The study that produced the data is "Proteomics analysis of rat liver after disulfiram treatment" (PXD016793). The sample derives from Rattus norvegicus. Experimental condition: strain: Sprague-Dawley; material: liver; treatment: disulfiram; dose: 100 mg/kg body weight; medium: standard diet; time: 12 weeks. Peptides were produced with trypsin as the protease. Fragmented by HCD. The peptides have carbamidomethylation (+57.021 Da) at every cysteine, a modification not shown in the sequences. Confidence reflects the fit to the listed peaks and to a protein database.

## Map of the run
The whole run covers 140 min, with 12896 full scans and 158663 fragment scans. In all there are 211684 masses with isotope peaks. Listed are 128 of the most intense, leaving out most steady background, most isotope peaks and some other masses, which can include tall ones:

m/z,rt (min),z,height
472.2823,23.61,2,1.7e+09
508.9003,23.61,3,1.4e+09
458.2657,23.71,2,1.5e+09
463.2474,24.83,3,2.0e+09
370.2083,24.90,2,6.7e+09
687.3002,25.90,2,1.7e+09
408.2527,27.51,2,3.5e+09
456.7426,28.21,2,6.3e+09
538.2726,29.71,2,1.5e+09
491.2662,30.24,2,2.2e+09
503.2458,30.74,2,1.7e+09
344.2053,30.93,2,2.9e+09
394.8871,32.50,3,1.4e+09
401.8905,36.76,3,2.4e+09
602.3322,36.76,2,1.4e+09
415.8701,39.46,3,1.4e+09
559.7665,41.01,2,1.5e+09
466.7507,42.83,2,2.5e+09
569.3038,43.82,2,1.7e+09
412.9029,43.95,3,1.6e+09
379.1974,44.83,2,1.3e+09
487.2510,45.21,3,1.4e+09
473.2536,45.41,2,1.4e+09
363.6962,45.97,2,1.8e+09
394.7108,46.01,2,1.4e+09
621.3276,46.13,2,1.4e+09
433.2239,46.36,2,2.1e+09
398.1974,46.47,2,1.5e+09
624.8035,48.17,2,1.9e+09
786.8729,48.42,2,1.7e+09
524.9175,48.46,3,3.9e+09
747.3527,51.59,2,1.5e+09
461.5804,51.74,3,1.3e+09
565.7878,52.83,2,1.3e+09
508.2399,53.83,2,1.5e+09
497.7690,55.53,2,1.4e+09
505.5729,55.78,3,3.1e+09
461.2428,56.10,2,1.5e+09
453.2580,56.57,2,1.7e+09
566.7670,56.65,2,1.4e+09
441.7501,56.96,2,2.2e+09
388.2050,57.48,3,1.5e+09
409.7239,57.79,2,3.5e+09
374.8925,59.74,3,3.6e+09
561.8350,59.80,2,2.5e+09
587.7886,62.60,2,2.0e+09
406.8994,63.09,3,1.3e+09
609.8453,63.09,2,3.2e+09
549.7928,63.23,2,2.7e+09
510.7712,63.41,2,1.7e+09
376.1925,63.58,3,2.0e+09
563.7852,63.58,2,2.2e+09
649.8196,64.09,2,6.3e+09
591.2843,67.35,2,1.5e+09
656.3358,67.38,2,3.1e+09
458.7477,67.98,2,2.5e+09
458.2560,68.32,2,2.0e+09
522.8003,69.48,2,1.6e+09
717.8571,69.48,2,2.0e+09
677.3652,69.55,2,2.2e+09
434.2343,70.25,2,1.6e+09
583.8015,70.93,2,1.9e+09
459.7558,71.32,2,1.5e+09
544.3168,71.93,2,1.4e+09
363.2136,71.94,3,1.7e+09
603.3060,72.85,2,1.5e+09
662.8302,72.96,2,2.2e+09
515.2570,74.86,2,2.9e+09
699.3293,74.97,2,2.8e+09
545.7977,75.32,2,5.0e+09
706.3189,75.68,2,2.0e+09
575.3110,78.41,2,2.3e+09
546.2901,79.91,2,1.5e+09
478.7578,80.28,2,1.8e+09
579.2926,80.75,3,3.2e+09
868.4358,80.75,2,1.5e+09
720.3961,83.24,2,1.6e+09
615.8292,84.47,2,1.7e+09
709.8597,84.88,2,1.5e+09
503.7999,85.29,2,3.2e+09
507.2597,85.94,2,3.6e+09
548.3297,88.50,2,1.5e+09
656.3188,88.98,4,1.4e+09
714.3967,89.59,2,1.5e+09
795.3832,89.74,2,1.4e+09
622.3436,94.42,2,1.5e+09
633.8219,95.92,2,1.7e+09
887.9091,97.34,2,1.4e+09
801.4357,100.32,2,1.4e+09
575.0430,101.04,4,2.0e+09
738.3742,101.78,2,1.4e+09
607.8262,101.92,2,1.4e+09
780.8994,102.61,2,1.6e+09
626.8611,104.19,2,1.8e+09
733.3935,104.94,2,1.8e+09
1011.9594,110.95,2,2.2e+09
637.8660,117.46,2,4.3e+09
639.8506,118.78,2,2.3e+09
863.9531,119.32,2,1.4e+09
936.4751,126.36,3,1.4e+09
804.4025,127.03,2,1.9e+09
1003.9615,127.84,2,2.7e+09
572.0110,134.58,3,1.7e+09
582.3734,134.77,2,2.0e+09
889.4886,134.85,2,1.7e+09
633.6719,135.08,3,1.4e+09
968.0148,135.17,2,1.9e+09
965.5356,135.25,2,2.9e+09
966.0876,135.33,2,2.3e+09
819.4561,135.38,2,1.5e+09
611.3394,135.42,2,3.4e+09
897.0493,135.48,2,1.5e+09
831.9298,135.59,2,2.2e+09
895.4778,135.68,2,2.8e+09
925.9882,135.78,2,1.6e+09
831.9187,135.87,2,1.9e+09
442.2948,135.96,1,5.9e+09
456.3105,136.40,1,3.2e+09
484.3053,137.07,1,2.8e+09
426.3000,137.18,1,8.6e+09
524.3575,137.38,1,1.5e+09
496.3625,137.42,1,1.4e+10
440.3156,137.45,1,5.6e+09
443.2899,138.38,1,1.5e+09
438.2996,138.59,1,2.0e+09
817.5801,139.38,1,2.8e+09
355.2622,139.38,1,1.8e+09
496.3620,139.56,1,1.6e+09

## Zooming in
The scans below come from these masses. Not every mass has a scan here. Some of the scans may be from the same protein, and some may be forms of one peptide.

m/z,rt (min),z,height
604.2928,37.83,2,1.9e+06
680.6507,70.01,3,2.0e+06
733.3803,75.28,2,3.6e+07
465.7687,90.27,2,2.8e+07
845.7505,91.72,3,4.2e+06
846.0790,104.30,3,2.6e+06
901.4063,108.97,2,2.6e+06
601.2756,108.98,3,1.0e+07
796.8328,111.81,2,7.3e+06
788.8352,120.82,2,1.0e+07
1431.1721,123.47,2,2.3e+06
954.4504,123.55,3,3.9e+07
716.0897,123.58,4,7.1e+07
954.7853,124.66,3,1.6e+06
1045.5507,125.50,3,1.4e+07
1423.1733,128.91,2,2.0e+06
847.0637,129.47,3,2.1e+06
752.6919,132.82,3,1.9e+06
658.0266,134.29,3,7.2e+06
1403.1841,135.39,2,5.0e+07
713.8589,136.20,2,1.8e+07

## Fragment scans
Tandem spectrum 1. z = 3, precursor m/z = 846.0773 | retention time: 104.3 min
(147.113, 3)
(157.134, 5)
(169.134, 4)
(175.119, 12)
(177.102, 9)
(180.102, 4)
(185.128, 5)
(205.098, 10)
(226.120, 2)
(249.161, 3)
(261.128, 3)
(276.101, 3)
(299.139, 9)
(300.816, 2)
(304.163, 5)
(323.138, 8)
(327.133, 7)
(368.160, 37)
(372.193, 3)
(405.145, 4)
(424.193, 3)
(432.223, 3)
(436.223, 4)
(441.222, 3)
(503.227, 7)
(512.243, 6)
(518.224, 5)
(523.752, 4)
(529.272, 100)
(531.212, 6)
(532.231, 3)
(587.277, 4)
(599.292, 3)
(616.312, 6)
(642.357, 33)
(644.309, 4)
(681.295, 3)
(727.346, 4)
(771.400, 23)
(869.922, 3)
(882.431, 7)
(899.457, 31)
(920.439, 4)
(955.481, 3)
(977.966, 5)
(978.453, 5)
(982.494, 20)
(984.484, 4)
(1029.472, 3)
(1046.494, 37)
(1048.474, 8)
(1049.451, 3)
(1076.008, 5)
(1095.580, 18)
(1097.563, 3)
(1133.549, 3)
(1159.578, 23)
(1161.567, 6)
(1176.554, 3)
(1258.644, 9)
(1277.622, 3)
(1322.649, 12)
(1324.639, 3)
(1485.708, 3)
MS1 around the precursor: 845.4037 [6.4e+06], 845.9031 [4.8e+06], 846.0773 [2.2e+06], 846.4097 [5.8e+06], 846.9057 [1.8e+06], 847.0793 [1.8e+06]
ID: LASGGPVDTGPEYQQ[Deamidated]EVDRELFK
Match confidence: unlikely, 35%
Also possible: LASGGPVDTGPEYQ[Deamidated]QEVDRELFK [unlikely, 30%]; other [unlikely, 35%]
The site of the modification is ambiguous.
Peak identities under the best match: y1 = 147.113 | y14(2+) = 869.922 | y15(2+) = 920.439 | y16(2+) = 977.966 | y18(2+) = 1076.008 | y21(2+) = 1176.554 | b2 = 185.128 | a2 = 157.134

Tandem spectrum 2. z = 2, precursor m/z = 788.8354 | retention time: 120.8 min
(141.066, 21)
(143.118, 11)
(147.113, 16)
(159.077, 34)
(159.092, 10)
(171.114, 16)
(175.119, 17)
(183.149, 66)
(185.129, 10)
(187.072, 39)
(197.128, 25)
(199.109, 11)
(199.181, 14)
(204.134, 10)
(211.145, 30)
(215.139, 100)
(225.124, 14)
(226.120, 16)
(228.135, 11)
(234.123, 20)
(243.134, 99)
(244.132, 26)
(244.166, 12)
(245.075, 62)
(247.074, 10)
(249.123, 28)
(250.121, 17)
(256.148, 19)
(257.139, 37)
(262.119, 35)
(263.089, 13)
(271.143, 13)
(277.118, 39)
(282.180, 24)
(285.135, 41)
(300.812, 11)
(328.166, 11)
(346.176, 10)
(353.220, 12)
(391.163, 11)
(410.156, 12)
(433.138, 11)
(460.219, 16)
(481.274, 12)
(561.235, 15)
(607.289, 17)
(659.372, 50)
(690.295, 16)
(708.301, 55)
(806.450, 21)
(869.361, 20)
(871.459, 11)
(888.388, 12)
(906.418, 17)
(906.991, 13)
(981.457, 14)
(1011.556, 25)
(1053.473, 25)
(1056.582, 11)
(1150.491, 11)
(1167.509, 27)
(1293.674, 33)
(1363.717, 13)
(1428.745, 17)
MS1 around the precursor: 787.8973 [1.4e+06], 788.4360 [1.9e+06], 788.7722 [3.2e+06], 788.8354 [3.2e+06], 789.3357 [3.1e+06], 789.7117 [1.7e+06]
ID: GEMDKFPTFNFED
Match confidence: confident, 99%
Also possible: n/a
Peak identities: y2 = 263.089 | y3 = 410.156 | y7 = 869.361 | b2 = 187.072 | b4 = 433.138 | b5 = 561.235 | b6 = 708.301 | b9 = 1053.473 | b10 = 1167.509 | y2-18 = 245.075 | b6-18 = 690.295 | b8-18 = 888.388 | b10-17 = 1150.491 | a2 = 159.077 | int FPT-18 = 328.166 | int FPT = 346.176 | int NFE = 391.163 | int PTFN = 460.219 | int PTFNF = 607.289

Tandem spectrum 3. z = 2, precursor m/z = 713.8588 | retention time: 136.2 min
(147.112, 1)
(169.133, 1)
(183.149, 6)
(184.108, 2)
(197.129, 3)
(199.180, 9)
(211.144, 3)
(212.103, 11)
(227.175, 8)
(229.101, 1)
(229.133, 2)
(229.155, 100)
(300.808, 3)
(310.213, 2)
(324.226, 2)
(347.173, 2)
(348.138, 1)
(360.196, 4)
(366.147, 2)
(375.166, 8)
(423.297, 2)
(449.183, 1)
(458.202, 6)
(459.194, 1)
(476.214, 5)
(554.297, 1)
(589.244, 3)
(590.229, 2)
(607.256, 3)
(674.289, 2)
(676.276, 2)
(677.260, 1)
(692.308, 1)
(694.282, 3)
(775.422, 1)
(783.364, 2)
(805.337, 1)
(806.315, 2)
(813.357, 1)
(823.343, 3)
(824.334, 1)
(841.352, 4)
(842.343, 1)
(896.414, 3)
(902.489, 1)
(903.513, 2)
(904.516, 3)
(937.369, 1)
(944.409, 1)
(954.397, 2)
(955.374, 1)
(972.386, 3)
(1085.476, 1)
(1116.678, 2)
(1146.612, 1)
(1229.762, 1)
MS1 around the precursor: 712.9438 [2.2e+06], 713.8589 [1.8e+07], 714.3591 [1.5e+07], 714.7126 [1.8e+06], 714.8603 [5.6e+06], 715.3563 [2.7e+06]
ID: IIPNYTMSFMPI
Match confidence: probable, 90%
Also possible: n/a
Peak identities: y2 = 229.155 | y3 = 360.196 | b2 = 227.175 | b3 = 324.226 | y2-18 = 211.144 | y9-18 = 1085.476 | a2 = 199.180 | int PN-28 = 184.108 | int PN = 212.103 | int MP = 229.101 | int MSF-18 = 348.138 | int MSF = 366.147 | int PNY = 375.166 | int PNYT = 476.214 | int PNYTM = 607.256 | int PNYTMS = 694.282

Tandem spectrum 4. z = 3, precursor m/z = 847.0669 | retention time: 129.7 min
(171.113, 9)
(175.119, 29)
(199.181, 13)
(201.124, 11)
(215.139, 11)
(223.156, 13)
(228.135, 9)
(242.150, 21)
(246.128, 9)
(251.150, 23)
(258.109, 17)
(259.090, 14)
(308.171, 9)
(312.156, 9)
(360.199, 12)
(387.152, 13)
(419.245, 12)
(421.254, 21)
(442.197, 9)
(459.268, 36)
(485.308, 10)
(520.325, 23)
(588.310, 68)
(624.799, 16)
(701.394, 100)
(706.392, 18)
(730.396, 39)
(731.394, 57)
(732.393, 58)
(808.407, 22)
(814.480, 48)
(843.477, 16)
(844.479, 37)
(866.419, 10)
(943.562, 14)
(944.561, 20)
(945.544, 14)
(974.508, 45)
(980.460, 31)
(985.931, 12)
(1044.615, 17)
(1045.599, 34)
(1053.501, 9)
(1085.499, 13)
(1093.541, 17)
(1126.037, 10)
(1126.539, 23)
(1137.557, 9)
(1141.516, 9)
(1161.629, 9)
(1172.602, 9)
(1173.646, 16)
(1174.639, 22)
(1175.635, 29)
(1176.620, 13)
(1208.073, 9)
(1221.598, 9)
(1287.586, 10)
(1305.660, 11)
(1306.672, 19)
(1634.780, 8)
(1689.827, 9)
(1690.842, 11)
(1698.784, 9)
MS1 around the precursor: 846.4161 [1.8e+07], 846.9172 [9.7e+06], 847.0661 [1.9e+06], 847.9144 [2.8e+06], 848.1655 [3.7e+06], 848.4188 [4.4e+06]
ID: AGLQSLEASGHLEDDFDM[Oxidation]FALTR
Match confidence: possible, 60%
Also possible: other [possible, 40%]
Peak identities: y1 = 175.119 | y19(2+) = 1085.499 | b3 = 242.150
Probable co-eluting peptide: HLGIVGECNIQFALHPTSM[Oxidation]EYCIIEVNAR, charge 4, m/z 847.66; its peaks: b2 = 251.150 | b3 = 308.171 | y3 = 360.199 | b4 = 421.254 | y4 = 459.268 | b5 = 520.325 | y5 = 588.310 | y6 = 701.394 | b7 = 706.392 | y7 = 814.480 | b8 = 866.419 | y8 = 974.508 | b9 = 980.460 | b10 = 1093.541 | b11 = 1221.598 | y14 = 1698.784

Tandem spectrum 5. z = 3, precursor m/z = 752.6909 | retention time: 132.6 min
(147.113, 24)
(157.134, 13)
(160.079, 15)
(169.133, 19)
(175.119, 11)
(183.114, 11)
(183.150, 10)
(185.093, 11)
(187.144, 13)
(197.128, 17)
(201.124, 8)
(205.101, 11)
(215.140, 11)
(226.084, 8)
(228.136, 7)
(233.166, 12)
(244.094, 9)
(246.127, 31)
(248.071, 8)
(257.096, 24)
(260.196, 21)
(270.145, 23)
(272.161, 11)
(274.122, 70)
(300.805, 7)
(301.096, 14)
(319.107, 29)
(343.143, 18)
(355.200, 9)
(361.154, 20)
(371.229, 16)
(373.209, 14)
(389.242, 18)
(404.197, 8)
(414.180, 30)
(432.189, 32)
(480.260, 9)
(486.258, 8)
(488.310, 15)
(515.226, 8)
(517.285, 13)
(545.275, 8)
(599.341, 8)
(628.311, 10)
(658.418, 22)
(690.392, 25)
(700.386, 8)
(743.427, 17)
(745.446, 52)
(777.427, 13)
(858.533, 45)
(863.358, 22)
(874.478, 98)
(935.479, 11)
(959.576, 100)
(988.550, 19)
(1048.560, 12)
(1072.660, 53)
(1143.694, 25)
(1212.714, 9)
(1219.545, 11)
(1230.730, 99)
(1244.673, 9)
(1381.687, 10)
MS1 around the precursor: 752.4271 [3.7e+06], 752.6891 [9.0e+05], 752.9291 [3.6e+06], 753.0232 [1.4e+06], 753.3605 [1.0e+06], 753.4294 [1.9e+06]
ID: FPM[Oxidation]NLEDINEYPSPIGFTR
Match confidence: probable, 90%
Also possible: n/a
Peak identities: y1 = 175.119 | y4 = 480.260 | y6 = 690.392 | y7 = 777.427 | y8 = 874.478 | b7 = 863.358 | b10 = 1219.545
Probable co-eluting peptide: LCSALTLSGLVEIK, charge 2, m/z 752.43; its peaks: y1 = 147.113 | y2 = 260.196 | b2 = 274.122 | b3 = 361.154 | y3 = 389.242 | b4 = 432.189 | y4 = 488.310 | b5 = 545.275 | y6 = 658.418 | y7 = 745.446 | y8 = 858.533 | y9 = 959.576 | y10 = 1072.660 | y11 = 1143.694 | y12 = 1230.730

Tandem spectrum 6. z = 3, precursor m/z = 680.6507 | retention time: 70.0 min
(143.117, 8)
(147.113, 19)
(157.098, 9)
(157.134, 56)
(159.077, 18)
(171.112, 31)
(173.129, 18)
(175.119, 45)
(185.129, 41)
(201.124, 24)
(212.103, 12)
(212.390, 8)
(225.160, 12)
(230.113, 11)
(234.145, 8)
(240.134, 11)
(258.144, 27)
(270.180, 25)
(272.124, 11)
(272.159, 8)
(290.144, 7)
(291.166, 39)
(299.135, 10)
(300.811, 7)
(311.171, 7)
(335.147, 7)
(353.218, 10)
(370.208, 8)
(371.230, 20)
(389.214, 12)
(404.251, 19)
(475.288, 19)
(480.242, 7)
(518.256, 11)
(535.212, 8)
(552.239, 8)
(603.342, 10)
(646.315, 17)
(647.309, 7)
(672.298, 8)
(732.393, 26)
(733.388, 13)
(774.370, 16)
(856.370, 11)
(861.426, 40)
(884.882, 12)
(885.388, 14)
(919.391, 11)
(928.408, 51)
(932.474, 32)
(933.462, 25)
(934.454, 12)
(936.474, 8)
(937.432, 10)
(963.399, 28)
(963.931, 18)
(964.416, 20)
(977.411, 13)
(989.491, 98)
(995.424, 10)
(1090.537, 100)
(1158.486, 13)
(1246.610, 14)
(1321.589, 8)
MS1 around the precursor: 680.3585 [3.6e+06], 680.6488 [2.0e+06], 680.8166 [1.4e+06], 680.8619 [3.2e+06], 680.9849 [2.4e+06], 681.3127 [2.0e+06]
ID: LASGGPVDTGPEYQQEVDR and a sodium ion in place of a proton (+21.982 Da), position not fixed by the fragments
Match confidence: probable, 90%
Also possible: n/a
Peak identities: y1 = 175.119 | y2 = 290.144 | y3 = 389.214 | y4 = 518.256 | y5 = 646.315 | y6 = 774.370 | y7 = 937.432 | y11(2+) = 672.298 | y15(2+) = 856.370 | y16(2+) = 884.882 | y17(2+) = 928.408 | y18(2+) = 963.931 | b2 = 185.129 | b3 = 272.159 | y17-18(2+) = 919.391 | b4-18 = 311.171 | b11-18 = 934.454 | a2 = 157.134 | int GGP = 212.103 | int SGGP = 299.135 | y16(2+) isotope = 885.388

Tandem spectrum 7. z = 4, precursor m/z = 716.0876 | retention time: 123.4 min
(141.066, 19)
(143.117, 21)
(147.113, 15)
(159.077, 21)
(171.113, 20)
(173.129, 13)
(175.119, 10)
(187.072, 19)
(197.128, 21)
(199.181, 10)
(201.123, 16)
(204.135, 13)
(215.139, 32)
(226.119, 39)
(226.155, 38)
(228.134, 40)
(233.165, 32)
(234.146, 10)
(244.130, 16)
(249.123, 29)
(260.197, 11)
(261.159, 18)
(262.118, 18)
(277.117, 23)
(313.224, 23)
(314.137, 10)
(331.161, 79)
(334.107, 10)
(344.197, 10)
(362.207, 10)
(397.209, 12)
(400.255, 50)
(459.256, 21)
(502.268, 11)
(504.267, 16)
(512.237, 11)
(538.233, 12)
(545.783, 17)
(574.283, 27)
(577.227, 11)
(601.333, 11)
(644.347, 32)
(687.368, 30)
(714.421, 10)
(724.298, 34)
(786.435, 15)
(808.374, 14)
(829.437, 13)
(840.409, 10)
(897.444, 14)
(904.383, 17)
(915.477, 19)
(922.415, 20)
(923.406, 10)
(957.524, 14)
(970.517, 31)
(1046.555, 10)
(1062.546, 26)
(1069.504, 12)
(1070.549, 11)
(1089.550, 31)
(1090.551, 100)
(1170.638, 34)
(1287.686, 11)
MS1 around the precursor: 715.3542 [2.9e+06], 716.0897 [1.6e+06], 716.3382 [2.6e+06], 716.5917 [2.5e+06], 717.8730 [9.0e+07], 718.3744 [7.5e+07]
ID: GEM[Oxidation]DKFPTFNFEDPKFEVLDKPQS
Match confidence: confident, 99%
Also possible: n/a
Peak identities: y3 = 331.161 | y4 = 459.256 | y5 = 574.283 | y6 = 687.368 | y7 = 786.435 | y8 = 915.477 | y9 = 1062.546 | y11 = 1287.686 | y11(2+) = 644.347 | b2 = 187.072 | b3 = 334.107 | b5 = 577.227 | b6 = 724.298 | y3-17 = 314.137 | b8-18 = 904.383 | a2 = 159.077 | int PKFE = 502.268 | int M[Oxidation]DKF = 538.233 | int PKFEV = 601.333 | int PKFEVL = 714.421

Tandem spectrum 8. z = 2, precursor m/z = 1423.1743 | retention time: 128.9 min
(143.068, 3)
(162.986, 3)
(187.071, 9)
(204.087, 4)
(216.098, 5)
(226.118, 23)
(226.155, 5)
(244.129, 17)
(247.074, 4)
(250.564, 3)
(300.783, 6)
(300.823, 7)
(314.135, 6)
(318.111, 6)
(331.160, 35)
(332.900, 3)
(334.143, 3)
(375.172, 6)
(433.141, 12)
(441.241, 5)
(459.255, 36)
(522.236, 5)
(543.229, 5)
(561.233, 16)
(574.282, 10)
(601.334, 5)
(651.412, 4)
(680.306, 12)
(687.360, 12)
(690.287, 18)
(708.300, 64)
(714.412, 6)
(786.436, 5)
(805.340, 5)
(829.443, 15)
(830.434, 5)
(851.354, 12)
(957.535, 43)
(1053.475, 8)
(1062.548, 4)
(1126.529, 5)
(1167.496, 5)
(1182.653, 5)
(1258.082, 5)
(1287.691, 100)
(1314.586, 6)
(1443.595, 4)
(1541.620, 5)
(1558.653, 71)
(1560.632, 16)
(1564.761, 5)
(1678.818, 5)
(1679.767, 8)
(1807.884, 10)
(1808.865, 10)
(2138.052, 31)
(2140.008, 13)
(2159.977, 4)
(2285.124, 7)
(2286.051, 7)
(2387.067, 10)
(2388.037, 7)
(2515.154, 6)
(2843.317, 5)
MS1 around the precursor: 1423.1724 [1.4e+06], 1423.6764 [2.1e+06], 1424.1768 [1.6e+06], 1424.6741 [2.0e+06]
Compared with scan 7, this peptide measures about 15.99 Da lighter. The peaks in common include scan 7's b2, y3, y4, y5, y6, y7, y9 and y11. Shifted by that mass: that scan's b3 to 318.111, b5 to 561.233, b6 to 708.300.
ID: GEMDKFPTFNFEDPKFEVLDKPQS
Match confidence: confident, 99%
Also possible: n/a
Peak identities: y3 = 331.160 | y4 = 459.255 | y5 = 574.282 | y6 = 687.360 | y7 = 786.436 | y9 = 1062.548 | y11 = 1287.691 | y14 = 1678.818 | y18 = 2138.052 | y19 = 2285.124 | b2 = 187.071 | b3 = 318.111 | b4 = 433.141 | b5 = 561.233 | b6 = 708.300 | b7 = 805.340 | b9 = 1053.475 | b10 = 1167.496 | b11 = 1314.586 | b13 = 1558.653 | b20 = 2387.067 | b21 = 2515.154 | b21(2+) = 1258.082 | y2-18 = 216.098 | y3-17 = 314.135 | y4-18 = 441.241 | b5-18 = 543.229 | b6-18 = 690.287 | b13-17 = 1541.620 | a6 = 680.306 | int PQ = 226.118 | int PK = 226.155 | int DK = 244.129 | int MD = 247.074 | int MDK = 375.172 | int MDKF = 522.236 | int PKFEV = 601.334 | int PKFEVL = 714.412

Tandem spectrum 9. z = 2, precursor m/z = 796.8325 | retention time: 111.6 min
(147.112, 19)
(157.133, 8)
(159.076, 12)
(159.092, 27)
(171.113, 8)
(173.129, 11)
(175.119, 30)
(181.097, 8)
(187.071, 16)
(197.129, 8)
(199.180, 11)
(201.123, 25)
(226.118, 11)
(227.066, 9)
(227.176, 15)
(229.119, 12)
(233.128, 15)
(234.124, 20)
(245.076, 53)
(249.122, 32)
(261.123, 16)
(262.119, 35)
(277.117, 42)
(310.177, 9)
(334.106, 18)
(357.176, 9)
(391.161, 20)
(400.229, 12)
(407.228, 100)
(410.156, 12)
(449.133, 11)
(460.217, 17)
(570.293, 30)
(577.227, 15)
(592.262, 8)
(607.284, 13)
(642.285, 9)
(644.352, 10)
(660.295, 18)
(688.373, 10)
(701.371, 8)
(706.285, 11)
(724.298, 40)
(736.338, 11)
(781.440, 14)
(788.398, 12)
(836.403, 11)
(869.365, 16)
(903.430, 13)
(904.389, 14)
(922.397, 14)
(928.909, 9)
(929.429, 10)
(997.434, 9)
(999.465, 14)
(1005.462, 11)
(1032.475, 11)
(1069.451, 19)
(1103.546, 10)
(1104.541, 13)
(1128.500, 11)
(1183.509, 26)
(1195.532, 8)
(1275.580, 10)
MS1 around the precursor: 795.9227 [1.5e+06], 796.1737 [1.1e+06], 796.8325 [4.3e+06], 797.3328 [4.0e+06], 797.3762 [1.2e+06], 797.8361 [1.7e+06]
Compared with scan 2, this peptide measures about 15.99 Da heavier. Recurring here: scan 2's b2, y3 and y7. Moved by the same mass: scan 2's b4 to 449.133, b5 to 577.227, b6 to 724.298, b10 to 1183.509.
ID: GEM[Oxidation]DKFPTFNFED
Match confidence: confident, 99%
Also possible: n/a
Peak identities: y3 = 410.156 | y7 = 869.365 | b2 = 187.071 | b3 = 334.106 | b4 = 449.133 | b5 = 577.227 | b6 = 724.298 | b8 = 922.397 | b10 = 1183.509 | b10(2+) = 592.262 | y2-18 = 245.076 | b6-64 = 660.295 | b6-18 = 706.285 | b8-18 = 904.389 | b9-64 = 1005.462 | a2 = 159.076 | int M[Oxidation]DK = 391.161 | int PTFN = 460.217 | int PTFNF = 607.284

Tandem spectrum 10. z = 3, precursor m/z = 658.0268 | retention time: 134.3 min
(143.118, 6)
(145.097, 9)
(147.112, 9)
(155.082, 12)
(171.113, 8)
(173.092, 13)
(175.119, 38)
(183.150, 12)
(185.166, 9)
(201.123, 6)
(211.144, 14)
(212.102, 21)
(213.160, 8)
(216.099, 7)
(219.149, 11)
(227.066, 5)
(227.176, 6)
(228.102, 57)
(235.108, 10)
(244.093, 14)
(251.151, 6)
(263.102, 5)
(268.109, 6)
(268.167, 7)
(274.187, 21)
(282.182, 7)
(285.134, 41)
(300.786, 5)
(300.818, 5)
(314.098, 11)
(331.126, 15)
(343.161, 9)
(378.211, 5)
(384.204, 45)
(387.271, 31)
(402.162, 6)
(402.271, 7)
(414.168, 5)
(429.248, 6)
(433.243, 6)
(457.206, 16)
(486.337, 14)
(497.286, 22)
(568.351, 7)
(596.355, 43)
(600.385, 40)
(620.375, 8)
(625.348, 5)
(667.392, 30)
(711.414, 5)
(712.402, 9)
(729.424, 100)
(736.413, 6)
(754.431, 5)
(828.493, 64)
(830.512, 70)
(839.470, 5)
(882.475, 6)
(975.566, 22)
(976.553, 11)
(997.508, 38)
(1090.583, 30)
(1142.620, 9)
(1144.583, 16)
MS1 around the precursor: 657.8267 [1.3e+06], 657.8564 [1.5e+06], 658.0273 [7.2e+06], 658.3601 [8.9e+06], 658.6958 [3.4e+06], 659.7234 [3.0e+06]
ID: FHVLVASQDFVENVLVR
Match confidence: confident, 99%
Also possible: n/a
Peak identities: y1 = 175.119 | y2 = 274.187 | y3 = 387.271 | y4 = 486.337 | y5 = 600.385 | y6 = 729.424 | y7 = 828.493 | y8 = 975.566 | y9 = 1090.583 | b2 = 285.134 | b3 = 384.204 | b4 = 497.286 | b5 = 596.355 | b6 = 667.392 | b7 = 754.431 | b8 = 882.475 | b9 = 997.508 | b10 = 1144.583 | y6-18 = 711.414 | y6-17 = 712.402 | b7-18 = 736.413 | int VA-28 = 143.118 | int VA = 171.113 | int VL-28 = 185.166 | int VL = 213.160 | int SQ = 216.099 | int DF-28 = 235.108 | int QD = 244.093 | int DF = 263.102 | int SQD = 331.126 | int VEN = 343.161 | int ASQD = 402.162

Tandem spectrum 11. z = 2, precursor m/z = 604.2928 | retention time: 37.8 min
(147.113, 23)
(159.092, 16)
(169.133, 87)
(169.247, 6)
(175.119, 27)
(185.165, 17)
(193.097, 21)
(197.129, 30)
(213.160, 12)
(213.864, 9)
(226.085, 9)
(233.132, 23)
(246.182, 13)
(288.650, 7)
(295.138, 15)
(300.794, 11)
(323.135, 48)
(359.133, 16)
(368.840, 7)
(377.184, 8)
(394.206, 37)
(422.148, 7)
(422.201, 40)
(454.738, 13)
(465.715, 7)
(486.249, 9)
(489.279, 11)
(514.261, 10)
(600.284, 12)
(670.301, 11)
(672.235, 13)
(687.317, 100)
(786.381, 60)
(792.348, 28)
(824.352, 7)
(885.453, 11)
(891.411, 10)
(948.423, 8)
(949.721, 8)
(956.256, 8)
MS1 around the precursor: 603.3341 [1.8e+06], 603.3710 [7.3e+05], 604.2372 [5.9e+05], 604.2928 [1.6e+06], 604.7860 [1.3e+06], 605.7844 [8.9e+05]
ID: [Gln->pyro-Glu]-QNPVVSNSSHR
Match confidence: confident, 99%
Also possible: n/a
Peak identities: y1 = 175.119 | y4 = 486.249 | y5 = 600.284 | y6 = 687.317 | y7 = 786.381 | y8 = 885.453 | b2 = 226.085 | b3 = 323.135 | b4 = 422.201 | b8-17 = 792.348 | a3 = 295.138 | a4 = 394.206 | int PV-28 = 169.133 | int PV = 197.129

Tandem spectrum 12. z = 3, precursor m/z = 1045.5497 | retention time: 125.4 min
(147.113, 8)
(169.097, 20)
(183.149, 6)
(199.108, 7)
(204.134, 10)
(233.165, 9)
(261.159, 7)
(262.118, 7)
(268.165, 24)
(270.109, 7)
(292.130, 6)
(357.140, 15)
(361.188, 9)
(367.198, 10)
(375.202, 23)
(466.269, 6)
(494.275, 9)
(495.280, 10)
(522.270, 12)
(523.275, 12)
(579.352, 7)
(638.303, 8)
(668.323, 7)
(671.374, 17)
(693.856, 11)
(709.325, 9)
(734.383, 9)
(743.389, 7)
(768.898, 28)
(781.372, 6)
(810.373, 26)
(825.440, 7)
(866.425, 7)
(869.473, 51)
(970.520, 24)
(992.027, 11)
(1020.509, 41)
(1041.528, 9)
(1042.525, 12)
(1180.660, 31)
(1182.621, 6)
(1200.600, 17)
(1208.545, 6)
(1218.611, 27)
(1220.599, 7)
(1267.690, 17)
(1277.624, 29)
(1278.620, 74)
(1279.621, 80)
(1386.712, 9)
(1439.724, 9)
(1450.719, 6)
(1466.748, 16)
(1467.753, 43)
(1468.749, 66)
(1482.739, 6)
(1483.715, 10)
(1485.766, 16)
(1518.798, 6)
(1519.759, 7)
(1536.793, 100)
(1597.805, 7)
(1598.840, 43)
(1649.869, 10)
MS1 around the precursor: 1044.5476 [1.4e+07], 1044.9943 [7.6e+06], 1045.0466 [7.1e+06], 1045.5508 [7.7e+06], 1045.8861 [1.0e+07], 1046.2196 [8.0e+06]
ID: GDLSQHATPLPTPAVLPGDSPITPTPEQIGK
Match confidence: confident, 99%
Also possible: n/a
Peak identities: y1 = 147.113 | y2 = 204.134 | y6 = 671.374 | y8 = 869.473 | y9 = 970.520 | y11 = 1180.660 | y12 = 1267.690 | y15 = 1536.793 | y15(2+) = 768.898 | y16 = 1649.869 | y16(2+) = 825.440 | b7 = 709.325 | b8 = 810.373 | b10 = 1020.509 | b12 = 1218.611 | b14 = 1386.712 | b14(2+) = 693.856 | b15 = 1485.766 | b15(2+) = 743.389 | b16 = 1598.840 | y15-17 = 1519.759 | b12-18 = 1200.600 | b15-18 = 1467.753 | b15-17 = 1468.749 | b15-18(2+) = 734.383 | int PA = 169.097 | int TP = 199.108 | int PAV = 268.165 | int PGD = 270.109 | int PGDS = 357.140 | int PTPA = 367.198 | int PTPAV = 466.269 | int PTPAVL = 579.352

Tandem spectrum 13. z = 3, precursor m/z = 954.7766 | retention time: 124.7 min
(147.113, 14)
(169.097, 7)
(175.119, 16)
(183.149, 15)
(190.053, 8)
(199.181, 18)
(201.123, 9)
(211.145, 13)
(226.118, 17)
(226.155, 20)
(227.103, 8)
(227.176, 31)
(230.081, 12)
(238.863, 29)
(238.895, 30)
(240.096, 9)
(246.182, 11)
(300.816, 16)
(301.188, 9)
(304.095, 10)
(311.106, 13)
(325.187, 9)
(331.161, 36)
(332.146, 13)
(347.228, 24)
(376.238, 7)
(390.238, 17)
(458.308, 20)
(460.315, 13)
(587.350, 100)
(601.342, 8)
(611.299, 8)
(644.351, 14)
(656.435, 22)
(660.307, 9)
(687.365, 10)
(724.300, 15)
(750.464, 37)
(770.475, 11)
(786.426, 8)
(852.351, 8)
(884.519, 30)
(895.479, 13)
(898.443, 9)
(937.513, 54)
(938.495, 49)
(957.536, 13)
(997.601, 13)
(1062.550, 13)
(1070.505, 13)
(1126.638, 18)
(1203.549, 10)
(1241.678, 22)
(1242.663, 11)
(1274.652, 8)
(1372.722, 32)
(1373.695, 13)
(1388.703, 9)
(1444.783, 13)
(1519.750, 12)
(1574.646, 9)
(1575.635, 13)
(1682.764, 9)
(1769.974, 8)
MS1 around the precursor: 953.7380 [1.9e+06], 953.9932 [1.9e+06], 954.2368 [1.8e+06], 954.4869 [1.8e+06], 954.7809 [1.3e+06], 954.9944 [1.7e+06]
Against scan 7, the neutral mass is about 0.99 Da heavier. The peaks in common include that scan's b6, y3, y6, y7, y9 and y11(2+).
ID: GEM[Oxidation]DKFPTFN[Deamidated]FEDPKFEVLDKPQS
Match confidence: likely, 65%
Also possible: GEM[Oxidation]DKFPTFNFEDPKFEVLDKPQS via the M+1 peak [unlikely, 5%]; other [unlikely, 30%]
The extra dalton could be deamidation or an isotope peak.
Peak identities under the best match: y3 = 331.161 | y6 = 687.365 | y7 = 786.426 | y9 = 1062.550 | y11(2+) = 644.351 | b6 = 724.300 | b13 = 1575.635 | y8-17 = 898.443

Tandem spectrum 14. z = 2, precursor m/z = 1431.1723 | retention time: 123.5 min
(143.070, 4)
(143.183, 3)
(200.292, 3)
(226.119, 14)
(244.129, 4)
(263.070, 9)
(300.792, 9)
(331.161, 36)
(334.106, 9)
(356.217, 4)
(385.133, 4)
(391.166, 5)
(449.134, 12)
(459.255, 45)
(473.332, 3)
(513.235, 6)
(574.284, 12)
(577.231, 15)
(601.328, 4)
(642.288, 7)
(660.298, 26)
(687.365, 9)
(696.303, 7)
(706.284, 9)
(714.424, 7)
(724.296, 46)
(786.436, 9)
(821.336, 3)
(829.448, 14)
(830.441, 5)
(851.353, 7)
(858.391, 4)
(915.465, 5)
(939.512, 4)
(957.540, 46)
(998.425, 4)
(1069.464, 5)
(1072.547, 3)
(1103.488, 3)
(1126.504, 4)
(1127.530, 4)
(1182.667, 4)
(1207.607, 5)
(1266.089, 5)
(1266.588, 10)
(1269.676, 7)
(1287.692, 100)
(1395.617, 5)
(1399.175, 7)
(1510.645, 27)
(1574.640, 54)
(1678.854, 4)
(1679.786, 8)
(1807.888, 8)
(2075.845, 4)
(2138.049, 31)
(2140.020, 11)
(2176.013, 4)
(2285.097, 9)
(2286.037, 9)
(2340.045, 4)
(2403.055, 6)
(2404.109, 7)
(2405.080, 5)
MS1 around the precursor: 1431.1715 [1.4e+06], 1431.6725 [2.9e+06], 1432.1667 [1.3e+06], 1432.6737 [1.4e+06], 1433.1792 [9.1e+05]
The same neutral mass as scan 7, at another charge and at about the same time. Shared peaks include that scan's b6, y3, y4, y5, y6, y7, y8 and y11.
ID: GEM[Oxidation]DKFPTFNFEDPKFEVLDKPQS
Match confidence: confident, 99%
Also possible: n/a
Peak identities: y3 = 331.161 | y4 = 459.255 | y5 = 574.284 | y6 = 687.365 | y7 = 786.436 | y8 = 915.465 | y11 = 1287.692 | y18 = 2138.049 | y19 = 2285.097 | b3 = 334.106 | b4 = 449.134 | b5 = 577.231 | b6 = 724.296 | b7 = 821.336 | b9 = 1069.464 | b13 = 1574.640 | b20 = 2403.055 | b21(2+) = 1266.089 | y11-18 = 1269.676 | b4-64 = 385.133 | b6-64 = 660.298 | b6-18 = 706.284 | b12-64 = 1395.617 | b13-64 = 1510.645 | a6 = 696.303 | p-64(2+) = 1399.175 | int PQ = 226.119 | int DK = 244.129 | int M[Oxidation]D = 263.070 | int M[Oxidation]DK = 391.166 | b21(2+) isotope = 1266.588

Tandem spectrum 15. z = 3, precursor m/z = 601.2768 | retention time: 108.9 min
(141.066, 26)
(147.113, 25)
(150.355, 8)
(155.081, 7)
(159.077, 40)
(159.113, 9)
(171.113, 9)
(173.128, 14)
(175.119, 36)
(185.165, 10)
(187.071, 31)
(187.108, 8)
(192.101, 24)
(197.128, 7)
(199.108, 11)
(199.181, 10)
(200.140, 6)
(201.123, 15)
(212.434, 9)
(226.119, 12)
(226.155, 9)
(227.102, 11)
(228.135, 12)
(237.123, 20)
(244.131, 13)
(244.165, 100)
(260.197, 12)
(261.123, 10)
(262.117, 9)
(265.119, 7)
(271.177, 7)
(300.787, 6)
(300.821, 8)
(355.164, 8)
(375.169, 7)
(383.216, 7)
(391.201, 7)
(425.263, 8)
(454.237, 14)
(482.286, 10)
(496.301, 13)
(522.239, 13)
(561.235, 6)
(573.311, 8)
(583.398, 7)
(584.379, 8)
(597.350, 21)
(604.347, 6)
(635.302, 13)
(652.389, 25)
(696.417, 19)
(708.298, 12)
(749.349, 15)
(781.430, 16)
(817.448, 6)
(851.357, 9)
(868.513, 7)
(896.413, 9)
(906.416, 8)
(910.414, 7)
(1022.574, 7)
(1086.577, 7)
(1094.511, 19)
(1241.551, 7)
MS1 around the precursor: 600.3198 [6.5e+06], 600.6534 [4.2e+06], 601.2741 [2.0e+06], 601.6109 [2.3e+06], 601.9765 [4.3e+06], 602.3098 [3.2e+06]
Compared with scan 2, this peptide measures about 225.15 Da heavier. The peaks in common include scan 2's b2, b5 and b6. Shifted by that mass: scan 2's y3 to 635.302 (y5 here), y7 to 1094.511 (y9 here).
ID: GEMDKFPTFNFEDPK
Match confidence: confident, 99%
Also possible: n/a
Peak identities: y1 = 147.113 | y2 = 244.165 | y5 = 635.302 | y6 = 749.349 | y7 = 896.413 | y9 = 1094.511 | b2 = 187.071 | b5 = 561.235 | b6 = 708.298 | b8 = 906.416 | y2-18 = 226.155 | a2 = 159.077 | int MDK = 375.169 | int DKF = 391.201 | int MDKF = 522.239

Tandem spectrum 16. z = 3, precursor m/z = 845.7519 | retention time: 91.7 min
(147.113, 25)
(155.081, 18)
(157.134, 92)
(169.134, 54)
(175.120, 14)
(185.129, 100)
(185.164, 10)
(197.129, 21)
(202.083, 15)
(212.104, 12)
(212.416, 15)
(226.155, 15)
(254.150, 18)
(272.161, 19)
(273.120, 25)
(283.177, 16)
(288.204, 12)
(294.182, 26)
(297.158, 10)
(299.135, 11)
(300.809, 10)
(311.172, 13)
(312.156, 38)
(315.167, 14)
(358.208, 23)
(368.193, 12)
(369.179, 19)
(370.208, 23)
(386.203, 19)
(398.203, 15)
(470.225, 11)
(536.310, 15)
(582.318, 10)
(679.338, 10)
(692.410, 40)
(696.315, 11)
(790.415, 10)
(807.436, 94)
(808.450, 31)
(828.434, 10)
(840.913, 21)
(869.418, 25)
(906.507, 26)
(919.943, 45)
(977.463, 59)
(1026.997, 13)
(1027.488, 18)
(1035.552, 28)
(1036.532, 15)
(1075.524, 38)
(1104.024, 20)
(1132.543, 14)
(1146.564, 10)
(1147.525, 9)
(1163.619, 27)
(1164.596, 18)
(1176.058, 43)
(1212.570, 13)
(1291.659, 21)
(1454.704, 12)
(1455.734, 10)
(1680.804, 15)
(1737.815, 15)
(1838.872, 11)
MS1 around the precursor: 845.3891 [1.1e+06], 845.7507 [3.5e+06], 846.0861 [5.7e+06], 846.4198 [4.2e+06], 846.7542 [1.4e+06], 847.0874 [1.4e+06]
Compared with scan 6, the neutral mass is about 495.30 Da heavier. Recurring here: that scan's b2 and b3. Shifted by that mass, divided by the ion's charge: that scan's y11(2+) to 919.943 (y15(2+) here), y15(2+) to 1104.024 (y19(2+) here), y16(2+) to 1132.543 (y20(2+) here), y17(2+) to 1176.058 (y21(2+) here).
ID: LASGGPVDTGPEYQQEVDRELFK
Match confidence: confident, 99%
Also possible: n/a
Peak identities: y1 = 147.113 | y2 = 294.182 | y4 = 536.310 | y5 = 692.410 | y6 = 807.436 | y7 = 906.507 | y8 = 1035.552 | y9 = 1163.619 | y10 = 1291.659 | y11 = 1454.704 | y13 = 1680.804 | y13(2+) = 840.913 | y14 = 1737.815 | y14(2+) = 869.418 | y15 = 1838.872 | y15(2+) = 919.943 | y16(2+) = 977.463 | y17(2+) = 1026.997 | y18(2+) = 1075.524 | y19(2+) = 1104.024 | y20(2+) = 1132.543 | y21(2+) = 1176.058 | b2 = 185.129 | b3 = 272.161 | b5 = 386.203 | b7 = 582.318 | y6-17 = 790.415 | y9-17 = 1146.564 | b3-18 = 254.150 | b4-18 = 311.172 | b5-18 = 368.193 | b8-18 = 679.338 | a2 = 157.134 | a5 = 358.208 | int GP = 155.081 | int PV-28 = 169.134 | int PV = 197.129 | int SGG = 202.083 | int GGP = 212.104 | int ASGG = 273.120 | int SGGP = 299.135 | int PVD = 312.156 | int GPVD = 369.179 | int PVDTG = 470.225

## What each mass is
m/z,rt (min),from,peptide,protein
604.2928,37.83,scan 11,[Gln->pyro-Glu]-QNPVVSNSSHR,Tom1
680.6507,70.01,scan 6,LASGGPVDTGPEYQQEVDR + a sodium ion in place of a proton (+21.982 Da) (site open),Atp5pf
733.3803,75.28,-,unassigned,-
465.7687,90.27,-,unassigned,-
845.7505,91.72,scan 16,LASGGPVDTGPEYQQEVDRELFK,Atp5pf
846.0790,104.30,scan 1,LASGGPVDTGPEYQQ[Deamidated]EVDRELFK (only a guess),"Atp5pf, if the peptide is right"
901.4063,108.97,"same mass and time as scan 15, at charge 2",GEMDKFPTFNFEDPK,Atp5pf
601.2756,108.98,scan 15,GEMDKFPTFNFEDPK,Atp5pf
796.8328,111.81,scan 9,GEM[Oxidation]DKFPTFNFED,Atp5pf
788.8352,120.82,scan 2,GEMDKFPTFNFED,Atp5pf
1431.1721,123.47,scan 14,GEM[Oxidation]DKFPTFNFEDPKFEVLDKPQS,Atp5pf
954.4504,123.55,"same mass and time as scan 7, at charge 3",GEM[Oxidation]DKFPTFNFEDPKFEVLDKPQS,Atp5pf
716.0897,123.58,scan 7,GEM[Oxidation]DKFPTFNFEDPKFEVLDKPQS,Atp5pf
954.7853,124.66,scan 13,GEM[Oxidation]DKFPTFN[Deamidated]FEDPKFEVLDKPQS (uncertain),"Atp5pf, if the peptide is right"
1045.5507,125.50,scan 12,GDLSQHATPLPTPAVLPGDSPITPTPEQIGK,Tom1
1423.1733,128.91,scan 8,GEMDKFPTFNFEDPKFEVLDKPQS,Atp5pf
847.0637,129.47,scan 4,AGLQSLEASGHLEDDFDM[Oxidation]FALTR (uncertain),"Tom1, if the peptide is right"
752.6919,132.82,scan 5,FPM[Oxidation]NLEDINEYPSPIGFTR,Cyp2a2
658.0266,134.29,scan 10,FHVLVASQDFVENVLVR,Tom1
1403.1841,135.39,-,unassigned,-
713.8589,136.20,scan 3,IIPNYTMSFMPI,Cyp2a2

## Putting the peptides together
- Scans 2, 6, 7, 8, 9, 14, 15 and 16: 5 peptides of ATP synthase peripheral stalk subunit F6, mitochondrial (Atp5pf, P21571). These scans cover residues 55-77 and 85-108 of its 108 residues. Scans 1 and 13 may belong here too.
- Scans 3 and 5: 2 peptides of Cytochrome P450 2A2 (Cyp2a2, P15149). These scans cover residues 462-492 of its 492 residues.
- Scans 10, 11 and 12: 3 peptides of Target of myb1 homolog (Chicken) (Tom1, Q5XI21). These scans cover residues 85-101 and 178-219 of its 492 residues. Scan 4 may belong here too.